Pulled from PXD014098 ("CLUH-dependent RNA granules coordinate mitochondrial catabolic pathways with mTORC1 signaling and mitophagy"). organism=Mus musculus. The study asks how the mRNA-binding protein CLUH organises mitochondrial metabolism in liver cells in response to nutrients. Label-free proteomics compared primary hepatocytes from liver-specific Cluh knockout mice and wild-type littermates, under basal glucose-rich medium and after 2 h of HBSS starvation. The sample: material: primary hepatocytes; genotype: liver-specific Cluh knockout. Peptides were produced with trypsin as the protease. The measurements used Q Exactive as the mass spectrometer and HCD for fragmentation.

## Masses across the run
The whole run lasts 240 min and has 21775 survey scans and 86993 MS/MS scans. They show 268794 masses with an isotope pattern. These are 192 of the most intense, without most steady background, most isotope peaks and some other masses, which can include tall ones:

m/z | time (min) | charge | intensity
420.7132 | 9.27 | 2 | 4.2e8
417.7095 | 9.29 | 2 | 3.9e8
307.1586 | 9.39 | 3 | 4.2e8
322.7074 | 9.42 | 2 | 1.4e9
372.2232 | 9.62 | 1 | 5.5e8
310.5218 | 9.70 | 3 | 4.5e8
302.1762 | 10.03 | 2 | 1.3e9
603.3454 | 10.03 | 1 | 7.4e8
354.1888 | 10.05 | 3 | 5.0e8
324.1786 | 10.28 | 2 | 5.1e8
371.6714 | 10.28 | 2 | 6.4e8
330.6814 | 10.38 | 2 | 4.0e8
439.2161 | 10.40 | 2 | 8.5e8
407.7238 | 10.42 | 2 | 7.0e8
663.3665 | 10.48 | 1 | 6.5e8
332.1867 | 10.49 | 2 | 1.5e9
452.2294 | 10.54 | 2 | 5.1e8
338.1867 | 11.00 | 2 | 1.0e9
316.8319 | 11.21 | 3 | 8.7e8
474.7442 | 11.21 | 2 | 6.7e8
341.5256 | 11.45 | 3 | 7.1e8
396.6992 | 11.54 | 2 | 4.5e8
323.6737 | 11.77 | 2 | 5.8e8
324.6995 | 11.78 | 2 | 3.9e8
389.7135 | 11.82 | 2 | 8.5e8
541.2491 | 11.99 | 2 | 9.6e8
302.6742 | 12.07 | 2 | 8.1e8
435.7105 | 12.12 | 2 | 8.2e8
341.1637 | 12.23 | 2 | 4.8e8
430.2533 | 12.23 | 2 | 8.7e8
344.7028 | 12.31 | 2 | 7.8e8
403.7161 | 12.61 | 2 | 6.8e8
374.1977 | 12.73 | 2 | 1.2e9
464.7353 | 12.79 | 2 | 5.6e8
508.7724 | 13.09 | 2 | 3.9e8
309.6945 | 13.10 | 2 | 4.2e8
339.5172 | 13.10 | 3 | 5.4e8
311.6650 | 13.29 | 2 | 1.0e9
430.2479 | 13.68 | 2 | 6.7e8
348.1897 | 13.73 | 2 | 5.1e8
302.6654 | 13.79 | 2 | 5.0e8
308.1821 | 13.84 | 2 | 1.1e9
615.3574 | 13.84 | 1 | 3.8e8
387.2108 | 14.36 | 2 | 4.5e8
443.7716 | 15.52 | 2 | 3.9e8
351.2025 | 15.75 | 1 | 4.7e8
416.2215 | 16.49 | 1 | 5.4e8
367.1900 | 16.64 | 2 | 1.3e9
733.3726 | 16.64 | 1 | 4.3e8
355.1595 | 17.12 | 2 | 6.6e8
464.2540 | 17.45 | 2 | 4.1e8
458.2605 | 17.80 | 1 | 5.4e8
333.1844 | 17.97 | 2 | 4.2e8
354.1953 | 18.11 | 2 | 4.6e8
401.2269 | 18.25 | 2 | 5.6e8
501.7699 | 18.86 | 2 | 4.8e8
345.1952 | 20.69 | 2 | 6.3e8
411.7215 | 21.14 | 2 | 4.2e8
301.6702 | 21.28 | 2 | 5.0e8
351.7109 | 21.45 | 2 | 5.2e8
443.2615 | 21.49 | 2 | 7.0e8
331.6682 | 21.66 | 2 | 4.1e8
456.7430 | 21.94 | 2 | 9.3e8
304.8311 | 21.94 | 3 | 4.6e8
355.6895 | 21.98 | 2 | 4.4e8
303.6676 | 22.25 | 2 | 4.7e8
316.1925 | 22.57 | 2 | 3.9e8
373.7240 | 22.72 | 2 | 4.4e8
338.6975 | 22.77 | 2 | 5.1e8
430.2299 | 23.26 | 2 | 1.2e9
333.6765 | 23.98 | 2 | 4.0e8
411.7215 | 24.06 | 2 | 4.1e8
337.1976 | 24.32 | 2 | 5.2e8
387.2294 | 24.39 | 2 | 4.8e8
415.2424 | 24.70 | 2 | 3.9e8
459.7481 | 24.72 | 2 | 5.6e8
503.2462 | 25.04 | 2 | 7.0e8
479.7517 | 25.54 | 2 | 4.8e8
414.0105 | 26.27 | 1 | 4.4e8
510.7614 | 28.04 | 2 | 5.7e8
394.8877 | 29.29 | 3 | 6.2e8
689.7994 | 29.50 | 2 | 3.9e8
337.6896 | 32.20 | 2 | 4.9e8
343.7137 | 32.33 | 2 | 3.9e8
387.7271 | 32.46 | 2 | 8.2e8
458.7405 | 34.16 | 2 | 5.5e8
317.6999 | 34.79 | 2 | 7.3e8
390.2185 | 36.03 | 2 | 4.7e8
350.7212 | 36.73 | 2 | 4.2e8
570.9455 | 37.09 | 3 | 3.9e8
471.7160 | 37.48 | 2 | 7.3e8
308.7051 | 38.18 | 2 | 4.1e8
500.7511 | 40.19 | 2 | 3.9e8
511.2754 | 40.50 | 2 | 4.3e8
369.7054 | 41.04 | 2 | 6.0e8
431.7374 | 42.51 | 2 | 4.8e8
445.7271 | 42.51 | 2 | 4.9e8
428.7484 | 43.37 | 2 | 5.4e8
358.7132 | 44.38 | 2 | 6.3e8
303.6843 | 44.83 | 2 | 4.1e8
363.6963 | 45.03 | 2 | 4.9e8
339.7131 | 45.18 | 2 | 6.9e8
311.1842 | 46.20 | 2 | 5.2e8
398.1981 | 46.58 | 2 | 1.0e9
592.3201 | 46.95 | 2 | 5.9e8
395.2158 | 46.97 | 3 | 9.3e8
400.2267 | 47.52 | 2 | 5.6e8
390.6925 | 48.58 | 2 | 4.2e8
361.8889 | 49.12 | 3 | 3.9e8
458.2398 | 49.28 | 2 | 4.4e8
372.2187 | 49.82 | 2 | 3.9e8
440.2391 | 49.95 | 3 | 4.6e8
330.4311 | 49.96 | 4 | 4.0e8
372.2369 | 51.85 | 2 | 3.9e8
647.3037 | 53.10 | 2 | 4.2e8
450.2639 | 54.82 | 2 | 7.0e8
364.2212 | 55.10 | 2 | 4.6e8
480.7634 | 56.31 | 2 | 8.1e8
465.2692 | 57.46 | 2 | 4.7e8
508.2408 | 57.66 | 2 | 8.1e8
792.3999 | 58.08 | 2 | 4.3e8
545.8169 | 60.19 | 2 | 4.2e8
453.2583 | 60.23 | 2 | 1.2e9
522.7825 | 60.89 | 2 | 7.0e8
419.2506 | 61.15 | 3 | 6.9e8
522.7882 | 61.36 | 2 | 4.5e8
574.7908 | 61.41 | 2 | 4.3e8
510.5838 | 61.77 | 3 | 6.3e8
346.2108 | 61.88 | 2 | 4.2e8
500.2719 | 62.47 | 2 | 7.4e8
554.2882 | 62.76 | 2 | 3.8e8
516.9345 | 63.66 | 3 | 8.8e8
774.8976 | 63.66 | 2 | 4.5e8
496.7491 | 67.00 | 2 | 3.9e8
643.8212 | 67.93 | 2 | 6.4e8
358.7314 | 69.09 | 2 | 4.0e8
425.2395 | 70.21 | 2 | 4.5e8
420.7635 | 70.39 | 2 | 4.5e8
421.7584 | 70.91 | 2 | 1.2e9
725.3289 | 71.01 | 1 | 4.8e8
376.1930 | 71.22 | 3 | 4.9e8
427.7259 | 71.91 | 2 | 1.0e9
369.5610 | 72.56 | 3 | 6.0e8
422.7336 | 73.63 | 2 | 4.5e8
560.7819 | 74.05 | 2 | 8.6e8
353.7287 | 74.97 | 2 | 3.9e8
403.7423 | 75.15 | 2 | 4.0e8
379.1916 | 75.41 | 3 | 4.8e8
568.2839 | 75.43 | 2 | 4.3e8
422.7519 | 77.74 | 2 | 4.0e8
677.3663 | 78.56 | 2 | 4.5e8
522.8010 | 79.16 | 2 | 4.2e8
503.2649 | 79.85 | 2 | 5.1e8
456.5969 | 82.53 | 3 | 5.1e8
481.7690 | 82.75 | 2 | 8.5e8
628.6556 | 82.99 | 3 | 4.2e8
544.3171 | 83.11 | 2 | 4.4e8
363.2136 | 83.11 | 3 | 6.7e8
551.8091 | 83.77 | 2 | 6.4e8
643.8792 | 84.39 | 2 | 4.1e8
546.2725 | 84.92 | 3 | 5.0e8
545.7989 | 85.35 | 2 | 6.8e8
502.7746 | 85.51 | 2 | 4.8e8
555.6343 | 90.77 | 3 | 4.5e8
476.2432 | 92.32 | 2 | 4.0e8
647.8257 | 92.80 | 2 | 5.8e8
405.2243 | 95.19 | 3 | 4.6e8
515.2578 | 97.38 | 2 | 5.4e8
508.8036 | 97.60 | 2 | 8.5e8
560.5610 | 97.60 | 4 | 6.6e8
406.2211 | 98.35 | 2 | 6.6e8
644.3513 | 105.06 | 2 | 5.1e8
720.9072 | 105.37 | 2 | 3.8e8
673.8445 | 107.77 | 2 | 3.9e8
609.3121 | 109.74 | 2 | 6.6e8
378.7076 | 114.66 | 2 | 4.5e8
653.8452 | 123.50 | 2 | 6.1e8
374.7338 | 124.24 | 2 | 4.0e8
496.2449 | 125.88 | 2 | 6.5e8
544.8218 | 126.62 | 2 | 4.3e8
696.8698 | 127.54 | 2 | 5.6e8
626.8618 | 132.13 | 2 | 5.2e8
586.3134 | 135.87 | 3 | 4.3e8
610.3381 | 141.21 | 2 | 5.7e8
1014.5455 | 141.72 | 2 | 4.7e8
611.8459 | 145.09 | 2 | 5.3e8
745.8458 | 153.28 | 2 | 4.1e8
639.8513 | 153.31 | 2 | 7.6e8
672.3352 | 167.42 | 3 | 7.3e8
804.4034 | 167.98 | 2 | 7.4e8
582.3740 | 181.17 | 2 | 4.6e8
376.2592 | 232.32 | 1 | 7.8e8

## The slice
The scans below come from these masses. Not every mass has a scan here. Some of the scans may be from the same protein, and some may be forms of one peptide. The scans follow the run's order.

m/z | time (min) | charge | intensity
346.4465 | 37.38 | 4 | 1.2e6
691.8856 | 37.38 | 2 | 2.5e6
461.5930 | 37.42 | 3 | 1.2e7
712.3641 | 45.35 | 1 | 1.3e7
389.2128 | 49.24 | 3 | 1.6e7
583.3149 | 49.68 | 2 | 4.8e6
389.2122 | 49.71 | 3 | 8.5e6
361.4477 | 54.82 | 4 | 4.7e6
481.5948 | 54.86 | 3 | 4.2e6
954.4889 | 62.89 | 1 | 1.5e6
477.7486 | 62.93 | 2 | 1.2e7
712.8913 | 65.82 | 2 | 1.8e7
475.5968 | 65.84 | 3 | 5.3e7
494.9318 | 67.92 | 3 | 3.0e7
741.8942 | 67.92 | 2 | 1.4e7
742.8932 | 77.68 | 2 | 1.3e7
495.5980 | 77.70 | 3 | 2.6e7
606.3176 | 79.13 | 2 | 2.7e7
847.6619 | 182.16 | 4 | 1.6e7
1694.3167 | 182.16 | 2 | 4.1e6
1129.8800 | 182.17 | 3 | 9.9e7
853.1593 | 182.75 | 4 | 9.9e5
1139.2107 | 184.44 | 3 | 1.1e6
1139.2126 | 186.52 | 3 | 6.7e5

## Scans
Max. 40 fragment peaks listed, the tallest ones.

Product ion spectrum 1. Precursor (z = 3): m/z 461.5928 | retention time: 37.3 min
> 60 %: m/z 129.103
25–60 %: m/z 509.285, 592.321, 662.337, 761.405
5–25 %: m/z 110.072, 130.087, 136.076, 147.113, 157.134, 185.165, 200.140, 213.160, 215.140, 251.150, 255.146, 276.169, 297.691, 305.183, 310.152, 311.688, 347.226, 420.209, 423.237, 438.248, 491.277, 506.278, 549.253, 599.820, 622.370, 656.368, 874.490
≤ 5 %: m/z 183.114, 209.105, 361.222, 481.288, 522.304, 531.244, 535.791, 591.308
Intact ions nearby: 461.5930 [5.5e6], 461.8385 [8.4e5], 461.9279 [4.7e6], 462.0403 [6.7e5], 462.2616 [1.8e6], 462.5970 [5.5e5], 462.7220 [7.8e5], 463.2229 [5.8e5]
Putative peptide: AKTAHIVLEDGTK [near certain, 99%]
From: Carbamoyl-phosphate synthase [ammonia], mitochondrial (Cps1, Q8C196)
Peaks accounted for:
110.07 imm. H
129.10 y(1)-H2O
130.09 y(1)-NH3
147.11 y(1)
183.11 b(2)-NH3
185.17 internal IV-CO
200.14 b(2)
209.11 internal AH
213.16 internal IV
251.15 internal HI
255.15 b(5)^2+
305.18 y(3)
310.15 internal TAH
311.69 b(6)^2+
361.22 b(7)^2+
420.21 y(4)
423.24 internal TAHI
438.25 internal KTAH
481.29 a(5)
491.28 b(5)-H2O
506.28 y(9)^2+
509.29 b(5)
531.24 y(5)-H2O
549.25 y(5)
592.32 y(11)^2+
622.37 b(6)
656.37 y(12)^2+
662.34 y(6)
761.41 y(7)
874.49 y(8)

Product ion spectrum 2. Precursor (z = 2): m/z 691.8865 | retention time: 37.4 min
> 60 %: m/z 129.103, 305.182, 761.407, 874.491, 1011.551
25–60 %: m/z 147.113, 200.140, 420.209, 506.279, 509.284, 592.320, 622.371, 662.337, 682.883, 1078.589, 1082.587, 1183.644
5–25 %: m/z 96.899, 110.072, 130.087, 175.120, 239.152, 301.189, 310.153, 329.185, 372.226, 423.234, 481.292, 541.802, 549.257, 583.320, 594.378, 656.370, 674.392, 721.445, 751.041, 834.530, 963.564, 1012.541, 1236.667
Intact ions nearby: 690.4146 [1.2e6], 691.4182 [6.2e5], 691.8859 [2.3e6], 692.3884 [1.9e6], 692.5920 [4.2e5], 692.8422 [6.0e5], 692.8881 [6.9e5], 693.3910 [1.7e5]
The same neutral mass as scan 1, at another charge and at about the same time. Shared peaks include that scan's y(4), y(5), y(6), y(7), y(8), y(9)^2+, y(11)^2+ and y(12)^2+.
Putative peptide: AKTAHIVLEDGTK [near certain, 99%]
From: Carbamoyl-phosphate synthase [ammonia], mitochondrial (Cps1, Q8C196)
Peaks accounted for:
110.07 imm. H
129.10 y(1)-H2O
130.09 y(1)-NH3
147.11 y(1)
200.14 b(2)
301.19 b(3)
305.18 y(3)
310.15 internal TAH
372.23 b(4)
420.21 y(4)
423.23 internal TAHI
481.29 a(5)
506.28 y(9)^2+
509.28 b(5)
541.80 y(10)^2+
549.26 y(5)
583.32 y(11)-H2O^2+
592.32 y(11)^2+
594.38 a(6)
622.37 b(6)
656.37 y(12)^2+
662.34 y(6)
682.88 parent-H2O^2+
721.45 b(7)
761.41 y(7)
834.53 b(8)
874.49 y(8)
963.56 b(9)
1011.55 y(9)
1078.59 b(10)
1082.59 y(10)
1183.64 y(11)
1236.67 b(12)

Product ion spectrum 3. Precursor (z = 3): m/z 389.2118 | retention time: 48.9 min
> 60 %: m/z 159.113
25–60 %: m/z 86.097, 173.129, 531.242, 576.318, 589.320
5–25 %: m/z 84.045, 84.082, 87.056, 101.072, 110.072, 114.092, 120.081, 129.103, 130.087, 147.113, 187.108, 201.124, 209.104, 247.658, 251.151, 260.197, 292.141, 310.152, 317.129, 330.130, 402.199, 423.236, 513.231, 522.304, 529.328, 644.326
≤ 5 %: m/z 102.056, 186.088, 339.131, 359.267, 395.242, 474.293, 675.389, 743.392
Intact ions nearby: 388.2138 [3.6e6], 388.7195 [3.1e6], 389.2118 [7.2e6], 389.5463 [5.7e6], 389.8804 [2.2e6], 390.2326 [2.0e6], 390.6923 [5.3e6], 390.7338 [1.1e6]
Putative peptide: TAHIVLED[-18.0106]GTK [likely, 65%]; or TAHIVLEDGT[-18.0106]K [long shot, 20%]; or other [long shot, 15%]
Positional isomers that this scan does not fully resolve.
From: Carbamoyl-phosphate synthase [ammonia], mitochondrial (Cps1, Q8C196)
Peaks accounted for (best match):
84.05 imm. E-H2O
84.08 imm. K-NH3
86.10 imm. L/I
102.06 imm. E
110.07 imm. H
129.10 y(1)-H2O
130.09 y(1)-NH3
147.11 y(1)
292.14 b(3)-H2O
310.15 b(3)
395.24 a(4)
402.20 y(4)
423.24 b(4)
513.23 y(5)-H2O
522.30 b(5)
531.24 y(5)
644.33 y(6)
743.39 y(7)

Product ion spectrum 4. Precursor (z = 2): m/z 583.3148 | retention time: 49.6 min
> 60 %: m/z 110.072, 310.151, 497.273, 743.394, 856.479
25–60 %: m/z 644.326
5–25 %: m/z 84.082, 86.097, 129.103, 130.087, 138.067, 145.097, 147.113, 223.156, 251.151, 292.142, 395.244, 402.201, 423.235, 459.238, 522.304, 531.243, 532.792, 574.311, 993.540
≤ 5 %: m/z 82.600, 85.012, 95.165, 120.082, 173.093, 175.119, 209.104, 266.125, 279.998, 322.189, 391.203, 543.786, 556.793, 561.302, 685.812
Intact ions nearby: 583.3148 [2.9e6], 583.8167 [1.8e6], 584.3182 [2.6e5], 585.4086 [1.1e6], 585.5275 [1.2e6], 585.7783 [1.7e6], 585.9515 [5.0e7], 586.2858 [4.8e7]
Putative peptide: TAHIVLED[-18.0106]GTK [likely, 65%]; or TAHIVLEDGT[-18.0106]K [long shot, 20%]; or other [long shot, 15%]
Positional isomers that this scan does not fully resolve.
From: Carbamoyl-phosphate synthase [ammonia], mitochondrial (Cps1, Q8C196)
Peaks accounted for (best match):
84.08 imm. K-NH3
86.10 imm. L/I
110.07 imm. H
129.10 y(1)-H2O
130.09 y(1)-NH3
145.10 a(2)
147.11 y(1)
173.09 b(2)
209.10 internal AH
223.16 internal HI-CO
251.15 internal HI
266.13 y(5)^2+
292.14 b(3)-H2O
310.15 b(3)
322.19 internal AHI
395.24 a(4)
402.20 y(4)
423.24 b(4)
497.27 y(9)^2+
522.30 b(5)
531.24 y(5)
532.79 y(10)^2+
574.31 parent-H2O^2+
644.33 y(6)
743.39 y(7)
856.48 y(8)
993.54 y(9)

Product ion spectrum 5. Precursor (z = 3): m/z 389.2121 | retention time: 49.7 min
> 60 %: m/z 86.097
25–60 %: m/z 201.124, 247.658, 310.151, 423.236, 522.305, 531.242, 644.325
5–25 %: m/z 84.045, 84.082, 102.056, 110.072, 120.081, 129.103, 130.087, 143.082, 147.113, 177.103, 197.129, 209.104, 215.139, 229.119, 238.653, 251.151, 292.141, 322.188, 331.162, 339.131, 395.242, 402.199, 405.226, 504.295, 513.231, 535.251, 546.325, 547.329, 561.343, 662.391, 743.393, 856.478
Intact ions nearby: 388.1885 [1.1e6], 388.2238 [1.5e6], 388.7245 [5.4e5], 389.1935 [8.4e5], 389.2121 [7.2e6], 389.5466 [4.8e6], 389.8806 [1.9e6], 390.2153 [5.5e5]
Putative peptide: TAHIVLED[-18.0106]GTK [likely, 65%]; or TAHIVLEDGT[-18.0106]K [long shot, 20%]; or other [long shot, 15%]
Positional isomers that this scan does not fully resolve.
From: Carbamoyl-phosphate synthase [ammonia], mitochondrial (Cps1, Q8C196)
Peaks accounted for (best match):
84.05 imm. E-H2O
84.08 imm. K-NH3
86.10 imm. L/I
102.06 imm. E
110.07 imm. H
129.10 y(1)-H2O
130.09 y(1)-NH3
147.11 y(1)
209.10 internal AH
251.15 internal HI
292.14 b(3)-H2O
310.15 b(3)
322.19 internal AHI
395.24 a(4)
402.20 y(4)
405.23 b(4)-H2O
423.24 b(4)
504.30 b(5)-H2O
513.23 y(5)-H2O
522.31 b(5)
531.24 y(5)
644.33 y(6)
743.39 y(7)
856.48 y(8)

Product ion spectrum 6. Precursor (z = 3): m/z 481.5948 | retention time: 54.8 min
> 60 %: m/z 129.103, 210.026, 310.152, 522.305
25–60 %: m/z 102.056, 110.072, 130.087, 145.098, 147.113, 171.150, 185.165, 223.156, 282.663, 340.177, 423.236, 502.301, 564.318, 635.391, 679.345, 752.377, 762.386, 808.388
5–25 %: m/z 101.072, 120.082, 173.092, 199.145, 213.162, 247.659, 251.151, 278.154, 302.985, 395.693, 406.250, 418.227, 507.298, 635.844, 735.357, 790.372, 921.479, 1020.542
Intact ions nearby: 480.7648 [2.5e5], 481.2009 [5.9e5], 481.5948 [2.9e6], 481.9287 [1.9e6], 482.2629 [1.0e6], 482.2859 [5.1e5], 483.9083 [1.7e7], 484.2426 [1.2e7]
Putative peptide: TAHIVLEDGTKMK [near certain, 99%]
From: Carbamoyl-phosphate synthase [ammonia], mitochondrial (Cps1, Q8C196)
Peaks accounted for:
102.06 imm. E
110.07 imm. H
129.10 y(1)-H2O
130.09 y(1)-NH3
145.10 a(2)
147.11 y(1)
173.09 b(2)
185.17 internal IV-CO
213.16 internal IV
223.16 internal HI-CO
251.15 internal HI
278.15 y(2)
282.66 y(5)^2+
310.15 b(3)
340.18 y(6)^2+
395.69 y(7)-H2O^2+
406.25 y(3)
423.24 b(4)
507.30 y(4)
522.31 b(5)
564.32 y(5)
635.39 b(6)
635.84 y(11)^2+
679.35 y(6)
790.37 y(7)-H2O
808.39 y(7)
921.48 y(8)
1020.54 y(9)

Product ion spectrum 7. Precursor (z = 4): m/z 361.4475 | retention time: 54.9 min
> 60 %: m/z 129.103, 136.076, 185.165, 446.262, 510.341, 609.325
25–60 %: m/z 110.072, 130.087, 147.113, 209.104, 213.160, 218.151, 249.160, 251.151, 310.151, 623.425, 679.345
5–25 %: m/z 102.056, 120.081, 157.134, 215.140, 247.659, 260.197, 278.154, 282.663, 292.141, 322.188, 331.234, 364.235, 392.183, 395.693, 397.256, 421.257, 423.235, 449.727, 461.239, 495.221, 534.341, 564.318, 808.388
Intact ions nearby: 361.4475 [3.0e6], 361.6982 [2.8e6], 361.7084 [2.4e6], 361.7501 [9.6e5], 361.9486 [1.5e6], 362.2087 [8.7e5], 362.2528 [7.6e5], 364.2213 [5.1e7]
Same neutral mass as scan 6, in a different charge state and at about the same time. Recurring here: that scan's b(3), b(4), y(1), y(2), y(5), y(5)^2+, y(6) and y(7).
Putative peptide: TAHIVLEDGTKMK [near certain, 99%]
From: Carbamoyl-phosphate synthase [ammonia], mitochondrial (Cps1, Q8C196)
Peaks accounted for:
102.06 imm. E
110.07 imm. H
129.10 y(1)-H2O
130.09 y(1)-NH3
147.11 y(1)
278.15 y(2)
282.66 y(5)^2+
292.14 b(3)-H2O
310.15 b(3)
322.19 internal AHI
395.69 y(7)-H2O^2+
421.26 internal AHIV
423.24 b(4)
461.24 y(8)^2+
564.32 y(5)
679.35 y(6)
808.39 y(7)

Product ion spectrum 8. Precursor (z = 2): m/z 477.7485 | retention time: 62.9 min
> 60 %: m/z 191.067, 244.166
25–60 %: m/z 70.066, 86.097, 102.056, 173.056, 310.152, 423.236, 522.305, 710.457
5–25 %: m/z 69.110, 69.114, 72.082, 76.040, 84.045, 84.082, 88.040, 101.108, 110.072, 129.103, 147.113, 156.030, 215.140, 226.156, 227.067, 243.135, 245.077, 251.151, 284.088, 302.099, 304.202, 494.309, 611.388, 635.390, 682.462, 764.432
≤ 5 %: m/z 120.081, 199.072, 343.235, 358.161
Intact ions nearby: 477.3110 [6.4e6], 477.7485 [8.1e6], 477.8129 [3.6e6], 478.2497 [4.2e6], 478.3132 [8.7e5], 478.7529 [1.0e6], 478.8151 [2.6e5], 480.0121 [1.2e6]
Against scan 7, this peptide measures about 488.28 Da lighter. Shared peaks include scan 7's b(3) and b(4). Shifted by that mass: that scan's y(5) to 76.04 (y(1) here), y(6) to 191.07 (y(2) here).
Putative peptide: TAHIVLEDG [near certain, 99%]
From: Carbamoyl-phosphate synthase [ammonia], mitochondrial (Cps1, Q8C196)
Peaks accounted for:
72.08 imm. V
76.04 y(1)
84.05 imm. E-H2O
86.10 imm. L/I
88.04 imm. D
102.06 imm. E
110.07 imm. H
173.06 y(2)-H2O
191.07 y(2)
215.14 internal LE-CO
227.07 internal ED-H2O
243.14 internal LE
245.08 internal ED
251.15 internal HI
302.10 y(3)-H2O
310.15 b(3)
358.16 internal LED
423.24 b(4)
494.31 a(5)
522.31 b(5)
635.39 b(6)
764.43 b(7)

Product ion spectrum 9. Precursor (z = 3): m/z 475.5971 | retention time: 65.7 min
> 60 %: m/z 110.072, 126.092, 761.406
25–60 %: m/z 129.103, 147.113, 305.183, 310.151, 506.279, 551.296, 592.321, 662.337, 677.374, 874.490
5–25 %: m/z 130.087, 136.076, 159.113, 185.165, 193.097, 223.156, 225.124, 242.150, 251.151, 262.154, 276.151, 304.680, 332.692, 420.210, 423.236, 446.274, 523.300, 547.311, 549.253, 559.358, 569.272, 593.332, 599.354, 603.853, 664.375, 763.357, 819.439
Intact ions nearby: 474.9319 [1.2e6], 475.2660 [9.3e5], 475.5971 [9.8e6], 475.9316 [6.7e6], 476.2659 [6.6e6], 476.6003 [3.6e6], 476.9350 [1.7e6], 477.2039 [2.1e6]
Compared with scan 2, this peptide measures about 42.01 Da heavier. The peaks in common include that scan's y(3), y(4), y(5), y(6), y(7), y(8), y(9)^2+ and y(11)^2+. Shifted by that mass, divided by the ion's charge: that scan's b(2) to 242.15, b(5) to 551.30, b(6) to 664.38, y(12)^2+ to 677.37.
Putative peptide: AK[+42.0106]TAHIVLEDGTK [very likely, 90%]
From: Carbamoyl-phosphate synthase [ammonia], mitochondrial (Cps1, Q8C196)
Peaks accounted for:
110.07 imm. H
126.09 imm. K(ac)-NH3
129.10 y(1)-H2O
130.09 y(1)-NH3
147.11 y(1)
223.16 internal HI-CO
225.12 b(2)-NH3
242.15 b(2)
251.15 internal HI
276.15 b(5)^2+
305.18 y(3)
310.15 internal TAH
332.69 b(6)^2+
420.21 y(4)
423.24 internal TAHI
506.28 y(9)^2+
523.30 a(5)
549.25 y(5)
551.30 b(5)
592.32 y(11)^2+
662.34 y(6)
664.38 b(6)
677.37 y(12)^2+
761.41 y(7)
874.49 y(8)

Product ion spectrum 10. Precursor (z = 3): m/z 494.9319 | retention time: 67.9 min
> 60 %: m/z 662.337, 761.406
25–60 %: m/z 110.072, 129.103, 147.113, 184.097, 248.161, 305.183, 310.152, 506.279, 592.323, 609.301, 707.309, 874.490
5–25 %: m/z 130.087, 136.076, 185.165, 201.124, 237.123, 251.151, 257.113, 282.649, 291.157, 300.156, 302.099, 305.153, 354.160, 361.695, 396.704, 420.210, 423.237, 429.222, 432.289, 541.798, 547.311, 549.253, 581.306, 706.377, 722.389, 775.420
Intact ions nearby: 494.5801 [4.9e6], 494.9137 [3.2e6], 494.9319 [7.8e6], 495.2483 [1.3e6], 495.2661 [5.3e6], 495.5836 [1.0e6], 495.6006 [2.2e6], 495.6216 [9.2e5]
Against scan 2, this peptide measures about 100.02 Da heavier. Shared peaks include that scan's y(4), y(5), y(6), y(7), y(8), y(9)^2+, y(10)^2+ and y(11)^2+. Moved by the same mass, divided by the ion's charge: scan 2's b(2) to 300.16, b(5) to 609.30, b(6) to 722.39, y(12)^2+ to 706.38.
Putative peptide: AK[+100.0160]TAHIVLEDGTK [very likely, 90%]
From: Carbamoyl-phosphate synthase [ammonia], mitochondrial (Cps1, Q8C196)
Peaks accounted for:
110.07 imm. H
129.10 y(1)-H2O
130.09 y(1)-NH3
147.11 y(1)
248.16 y(2)
251.15 internal HI
300.16 b(2)
302.10 internal EDG
305.15 b(5)^2+
305.18 y(3)
310.15 internal TAH
361.70 b(6)^2+
420.21 y(4)
423.24 internal TAHI
506.28 y(9)^2+
541.80 y(10)^2+
549.25 y(5)
581.31 a(5)
592.32 y(11)^2+
609.30 b(5)
662.34 y(6)
706.38 y(12)^2+
722.39 b(6)
761.41 y(7)
874.49 y(8)

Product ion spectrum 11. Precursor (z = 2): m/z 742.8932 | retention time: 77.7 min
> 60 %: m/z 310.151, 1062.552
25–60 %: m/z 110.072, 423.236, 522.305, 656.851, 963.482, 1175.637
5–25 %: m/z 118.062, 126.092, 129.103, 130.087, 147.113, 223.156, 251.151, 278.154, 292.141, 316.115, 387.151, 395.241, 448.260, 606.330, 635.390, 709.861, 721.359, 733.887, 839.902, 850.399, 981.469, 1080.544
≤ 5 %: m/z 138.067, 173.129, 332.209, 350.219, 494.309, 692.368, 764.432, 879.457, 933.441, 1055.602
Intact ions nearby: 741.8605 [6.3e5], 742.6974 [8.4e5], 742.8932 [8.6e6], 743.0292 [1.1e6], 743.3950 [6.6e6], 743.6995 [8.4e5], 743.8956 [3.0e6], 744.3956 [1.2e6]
Relative to scan 6, this peptide measures about 42.01 Da heavier. Recurring here: that scan's b(3), b(4), b(5), b(6), y(1) and y(2). Moved by the same mass: scan 6's y(3) to 448.26, y(5) to 606.33, y(6) to 721.36, y(7) to 850.40, y(8) to 963.48.
Putative peptide: TAHIVLEDGTK[+42.0106]MK [very likely, 90%]
From: Carbamoyl-phosphate synthase [ammonia], mitochondrial (Cps1, Q8C196)
Peaks accounted for:
110.07 imm. H
126.09 imm. K(ac)-NH3
129.10 y(1)-H2O
130.09 y(1)-NH3
147.11 y(1)
223.16 internal HI-CO
251.15 internal HI
278.15 y(2)
292.14 b(3)-H2O
310.15 b(3)
350.22 internal HIV
395.24 a(4)
423.24 b(4)
448.26 y(3)
494.31 a(5)
522.31 b(5)
606.33 y(5)
635.39 b(6)
656.85 y(11)^2+
692.37 y(12)^2+
721.36 y(6)
733.89 parent-H2O^2+
764.43 b(7)
850.40 y(7)
879.46 b(8)
963.48 y(8)
1062.55 y(9)
1175.64 y(10)

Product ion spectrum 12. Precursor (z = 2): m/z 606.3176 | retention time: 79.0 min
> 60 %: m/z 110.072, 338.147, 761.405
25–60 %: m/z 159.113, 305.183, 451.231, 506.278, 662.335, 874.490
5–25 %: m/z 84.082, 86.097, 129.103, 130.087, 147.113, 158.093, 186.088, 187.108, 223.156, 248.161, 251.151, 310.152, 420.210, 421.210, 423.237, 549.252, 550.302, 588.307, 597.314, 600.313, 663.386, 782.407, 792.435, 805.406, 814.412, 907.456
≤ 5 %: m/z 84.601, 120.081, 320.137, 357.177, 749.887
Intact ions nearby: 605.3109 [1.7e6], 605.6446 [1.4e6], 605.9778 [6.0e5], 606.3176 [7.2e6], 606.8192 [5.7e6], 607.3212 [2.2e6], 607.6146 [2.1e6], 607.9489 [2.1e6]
Relative to scan 1, the neutral mass is about 171.14 Da lighter. The peaks in common include scan 1's y(1), y(3), y(4), y(5), y(6), y(7), y(8) and y(9)^2+. Moved by the same mass: that scan's b(5) to 338.15 (b(3) here), b(6) to 451.23 (b(4) here).
Putative peptide: [+27.9949]-TAHIVLEDGTK [likely, 75%]; or T[+27.9949]AHIVLEDGTK [long shot, 15%]
Positional isomers that this scan does not fully resolve.
From: Carbamoyl-phosphate synthase [ammonia], mitochondrial (Cps1, Q8C196)
Peaks accounted for (best match):
84.08 imm. K-NH3
86.10 imm. L/I
110.07 imm. H
129.10 y(1)-H2O
130.09 y(1)-NH3
147.11 y(1)
223.16 internal HI-CO
248.16 y(2)
251.15 internal HI
305.18 y(3)
310.15 a(3)
320.14 b(3)-H2O
338.15 b(3)
420.21 y(4)
423.24 a(4)
451.23 b(4)
506.28 y(9)^2+
549.25 y(5)
550.30 b(5)
597.31 parent-H2O^2+
662.34 y(6)
663.39 b(6)
761.41 y(7)
874.49 y(8)
907.46 b(8)

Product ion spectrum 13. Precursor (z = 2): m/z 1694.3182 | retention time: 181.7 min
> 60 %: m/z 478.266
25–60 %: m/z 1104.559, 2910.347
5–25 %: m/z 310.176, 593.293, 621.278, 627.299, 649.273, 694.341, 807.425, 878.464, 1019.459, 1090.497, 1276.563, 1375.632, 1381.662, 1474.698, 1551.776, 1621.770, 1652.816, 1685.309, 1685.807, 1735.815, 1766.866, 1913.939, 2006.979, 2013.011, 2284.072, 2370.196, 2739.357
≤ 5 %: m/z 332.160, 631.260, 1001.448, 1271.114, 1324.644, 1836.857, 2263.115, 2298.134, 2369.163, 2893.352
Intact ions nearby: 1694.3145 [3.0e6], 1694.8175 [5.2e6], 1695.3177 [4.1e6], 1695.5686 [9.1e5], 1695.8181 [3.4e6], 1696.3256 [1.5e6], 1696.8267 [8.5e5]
Putative peptide: GYSFGHPSSVAGEVVFNTGLGGYPEALTDPAYK [near certain, 99%]
From: Carbamoyl-phosphate synthase [ammonia], mitochondrial (Cps1, Q8C196)
Peaks accounted for:
310.18 y(2)
332.16 internal PAY
478.27 y(4)
593.29 y(5)
621.28 a(6)
627.30 internal PEALTD
631.26 b(6)-H2O
649.27 b(6)
694.34 y(6)
807.43 y(7)
878.46 y(8)
1001.45 b(10)-H2O
1019.46 b(10)
1090.50 b(11)
1104.56 y(10)
1276.56 b(13)
1324.64 y(12)
1375.63 b(14)
1381.66 y(13)
1474.70 b(15)
1551.78 y(15)
1621.77 b(16)
1652.82 y(16)
1685.31 parent-H2O^2+
1685.81 parent-NH3^2+
1735.82 b(17)
1766.87 y(17)
1836.86 b(18)
1913.94 y(18)
2006.98 b(20)
2013.01 y(19)
2284.07 b(23)
2298.13 y(22)
2369.16 y(23)
2739.36 y(27)
2893.35 b(29)-NH3
2910.35 b(29)

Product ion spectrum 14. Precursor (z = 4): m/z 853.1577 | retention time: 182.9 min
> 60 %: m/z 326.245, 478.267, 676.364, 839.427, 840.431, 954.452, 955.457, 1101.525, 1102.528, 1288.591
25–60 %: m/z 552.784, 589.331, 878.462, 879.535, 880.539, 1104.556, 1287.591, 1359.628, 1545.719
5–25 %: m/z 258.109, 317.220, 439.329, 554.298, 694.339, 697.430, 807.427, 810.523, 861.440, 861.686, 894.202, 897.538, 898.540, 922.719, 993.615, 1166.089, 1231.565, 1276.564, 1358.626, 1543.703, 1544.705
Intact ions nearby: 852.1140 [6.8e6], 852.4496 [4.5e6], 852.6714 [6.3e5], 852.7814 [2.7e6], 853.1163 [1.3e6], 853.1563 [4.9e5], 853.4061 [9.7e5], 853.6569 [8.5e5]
Putative peptide: unidentified

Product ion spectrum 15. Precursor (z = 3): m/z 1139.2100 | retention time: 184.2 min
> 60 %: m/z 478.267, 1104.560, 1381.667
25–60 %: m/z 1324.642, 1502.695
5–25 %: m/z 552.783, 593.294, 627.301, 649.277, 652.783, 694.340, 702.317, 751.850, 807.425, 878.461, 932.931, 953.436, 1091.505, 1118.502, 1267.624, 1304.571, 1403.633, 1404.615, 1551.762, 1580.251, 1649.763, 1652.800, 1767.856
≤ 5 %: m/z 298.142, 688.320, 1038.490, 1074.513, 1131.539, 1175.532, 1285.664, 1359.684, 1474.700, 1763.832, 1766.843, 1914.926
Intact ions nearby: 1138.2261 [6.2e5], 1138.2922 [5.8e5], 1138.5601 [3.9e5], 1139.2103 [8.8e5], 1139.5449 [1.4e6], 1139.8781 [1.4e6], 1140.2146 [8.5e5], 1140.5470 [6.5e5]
Putative peptide: GYSFGHPS[+27.9949]SVAGEVVFNTGLGGYPEALTDPAYK [toss-up, 40%]; or GYSFGHPSS[+27.9949]VAGEVVFNTGLGGYPEALTDPAYK [toss-up, 40%]; or other [long shot, 20%]
Positional isomers that this scan does not fully resolve.
From: Carbamoyl-phosphate synthase [ammonia], mitochondrial (Cps1, Q8C196)
Peaks accounted for (best match):
298.14 internal PEA
478.27 y(4)
552.78 y(10)^2+
593.29 y(5)
627.30 internal PEALTD
649.28 b(6)
652.78 b(13)^2+
694.34 y(6)
702.32 b(14)^2+
751.85 b(15)^2+
807.43 y(7)
878.46 y(8)
932.93 b(18)^2+
1104.56 y(10)
1118.50 b(11)
1175.53 b(12)
1267.62 y(11)
1304.57 b(13)
1324.64 y(12)
1381.67 y(13)
1403.63 b(14)
1474.70 a(15)
1502.70 b(15)
1551.76 y(15)
1649.76 b(16)
1652.80 y(16)
1763.83 b(17)
1766.84 y(17)
1767.86 y(17) isotope

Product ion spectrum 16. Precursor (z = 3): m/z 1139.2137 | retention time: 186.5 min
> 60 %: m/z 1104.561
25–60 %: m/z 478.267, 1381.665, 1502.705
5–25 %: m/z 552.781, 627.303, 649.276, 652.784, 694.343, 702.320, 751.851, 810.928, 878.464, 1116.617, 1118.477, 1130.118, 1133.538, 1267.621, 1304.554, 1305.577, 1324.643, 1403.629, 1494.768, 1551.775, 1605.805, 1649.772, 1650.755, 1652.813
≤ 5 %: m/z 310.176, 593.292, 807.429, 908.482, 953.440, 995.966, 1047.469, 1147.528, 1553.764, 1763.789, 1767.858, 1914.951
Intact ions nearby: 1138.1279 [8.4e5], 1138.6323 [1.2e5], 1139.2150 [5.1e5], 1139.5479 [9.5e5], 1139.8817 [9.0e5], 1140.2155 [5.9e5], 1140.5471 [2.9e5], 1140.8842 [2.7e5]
Putative peptide: GYSFGHPS[+27.9949]SVAGEVVFNTGLGGYPEALTDPAYK [toss-up, 45%]; or GYSFGHPSS[+27.9949]VAGEVVFNTGLGGYPEALTDPAYK [toss-up, 45%]; or other [long shot, 10%]
Positional isomers that this scan does not fully resolve.
From: Carbamoyl-phosphate synthase [ammonia], mitochondrial (Cps1, Q8C196)
Peaks accounted for (best match):
310.18 y(2)
478.27 y(4)
552.78 y(10)^2+
593.29 y(5)
627.30 internal PEALTD
649.28 b(6)
652.78 b(13)^2+
694.34 y(6)
702.32 b(14)^2+
751.85 b(15)^2+
807.43 y(7)
878.46 y(8)
1047.47 b(10)
1104.56 y(10)
1118.48 b(11)
1133.54 parent-NH3^3+
1147.53 b(23)-H2O^2+
1267.62 y(11)
1304.55 b(13)
1324.64 y(12)
1381.67 y(13)
1403.63 b(14)
1494.77 y(14)
1502.71 b(15)
1551.78 y(15)
1649.77 b(16)
1652.81 y(16)
1763.79 b(17)

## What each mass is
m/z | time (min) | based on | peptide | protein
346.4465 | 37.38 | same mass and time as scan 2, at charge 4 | AKTAHIVLEDGTK | Cps1
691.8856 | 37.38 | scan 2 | AKTAHIVLEDGTK | Cps1
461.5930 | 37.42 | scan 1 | AKTAHIVLEDGTK | Cps1
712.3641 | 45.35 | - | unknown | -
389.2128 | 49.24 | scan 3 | TAHIVLED[-18.0106]GTK (site uncertain) | Cps1
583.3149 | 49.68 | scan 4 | TAHIVLED[-18.0106]GTK (site uncertain) | Cps1
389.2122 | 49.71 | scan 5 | TAHIVLED[-18.0106]GTK (site uncertain) | Cps1
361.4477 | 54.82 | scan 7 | TAHIVLEDGTKMK | Cps1
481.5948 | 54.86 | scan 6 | TAHIVLEDGTKMK | Cps1
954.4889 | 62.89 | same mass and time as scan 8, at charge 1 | TAHIVLEDG | Cps1
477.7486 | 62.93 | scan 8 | TAHIVLEDG | Cps1
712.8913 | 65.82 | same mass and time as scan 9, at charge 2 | AK[+42.0106]TAHIVLEDGTK | Cps1
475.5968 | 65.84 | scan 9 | AK[+42.0106]TAHIVLEDGTK | Cps1
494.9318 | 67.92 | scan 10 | AK[+100.0160]TAHIVLEDGTK | Cps1
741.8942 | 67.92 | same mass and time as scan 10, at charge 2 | AK[+100.0160]TAHIVLEDGTK | Cps1
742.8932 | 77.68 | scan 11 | TAHIVLEDGTK[+42.0106]MK | Cps1
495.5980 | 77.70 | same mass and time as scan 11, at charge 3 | TAHIVLEDGTK[+42.0106]MK | Cps1
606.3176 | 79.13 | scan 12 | [+27.9949]-TAHIVLEDGTK (site uncertain) | Cps1
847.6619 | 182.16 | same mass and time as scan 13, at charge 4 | GYSFGHPSSVAGEVVFNTGLGGYPEALTDPAYK | Cps1
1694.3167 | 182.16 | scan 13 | GYSFGHPSSVAGEVVFNTGLGGYPEALTDPAYK | Cps1
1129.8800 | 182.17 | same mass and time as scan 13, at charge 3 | GYSFGHPSSVAGEVVFNTGLGGYPEALTDPAYK | Cps1
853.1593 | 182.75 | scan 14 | unknown | -
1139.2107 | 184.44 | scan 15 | GYSFGHPS[+27.9949]SVAGEVVFNTGLGGYPEALTDPAYK (site uncertain) | Cps1
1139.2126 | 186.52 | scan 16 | GYSFGHPS[+27.9949]SVAGEVVFNTGLGGYPEALTDPAYK (site uncertain) | Cps1

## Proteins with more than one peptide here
- Scans 1, 2, 3, 4, 5, 6, 7, 8, 9, 10, 11, 12, 13, 15 and 16: 5 peptides of Carbamoyl-phosphate synthase [ammonia], mitochondrial (Cps1, Q8C196). These scans cover residues 43-90 of its 1500 residues.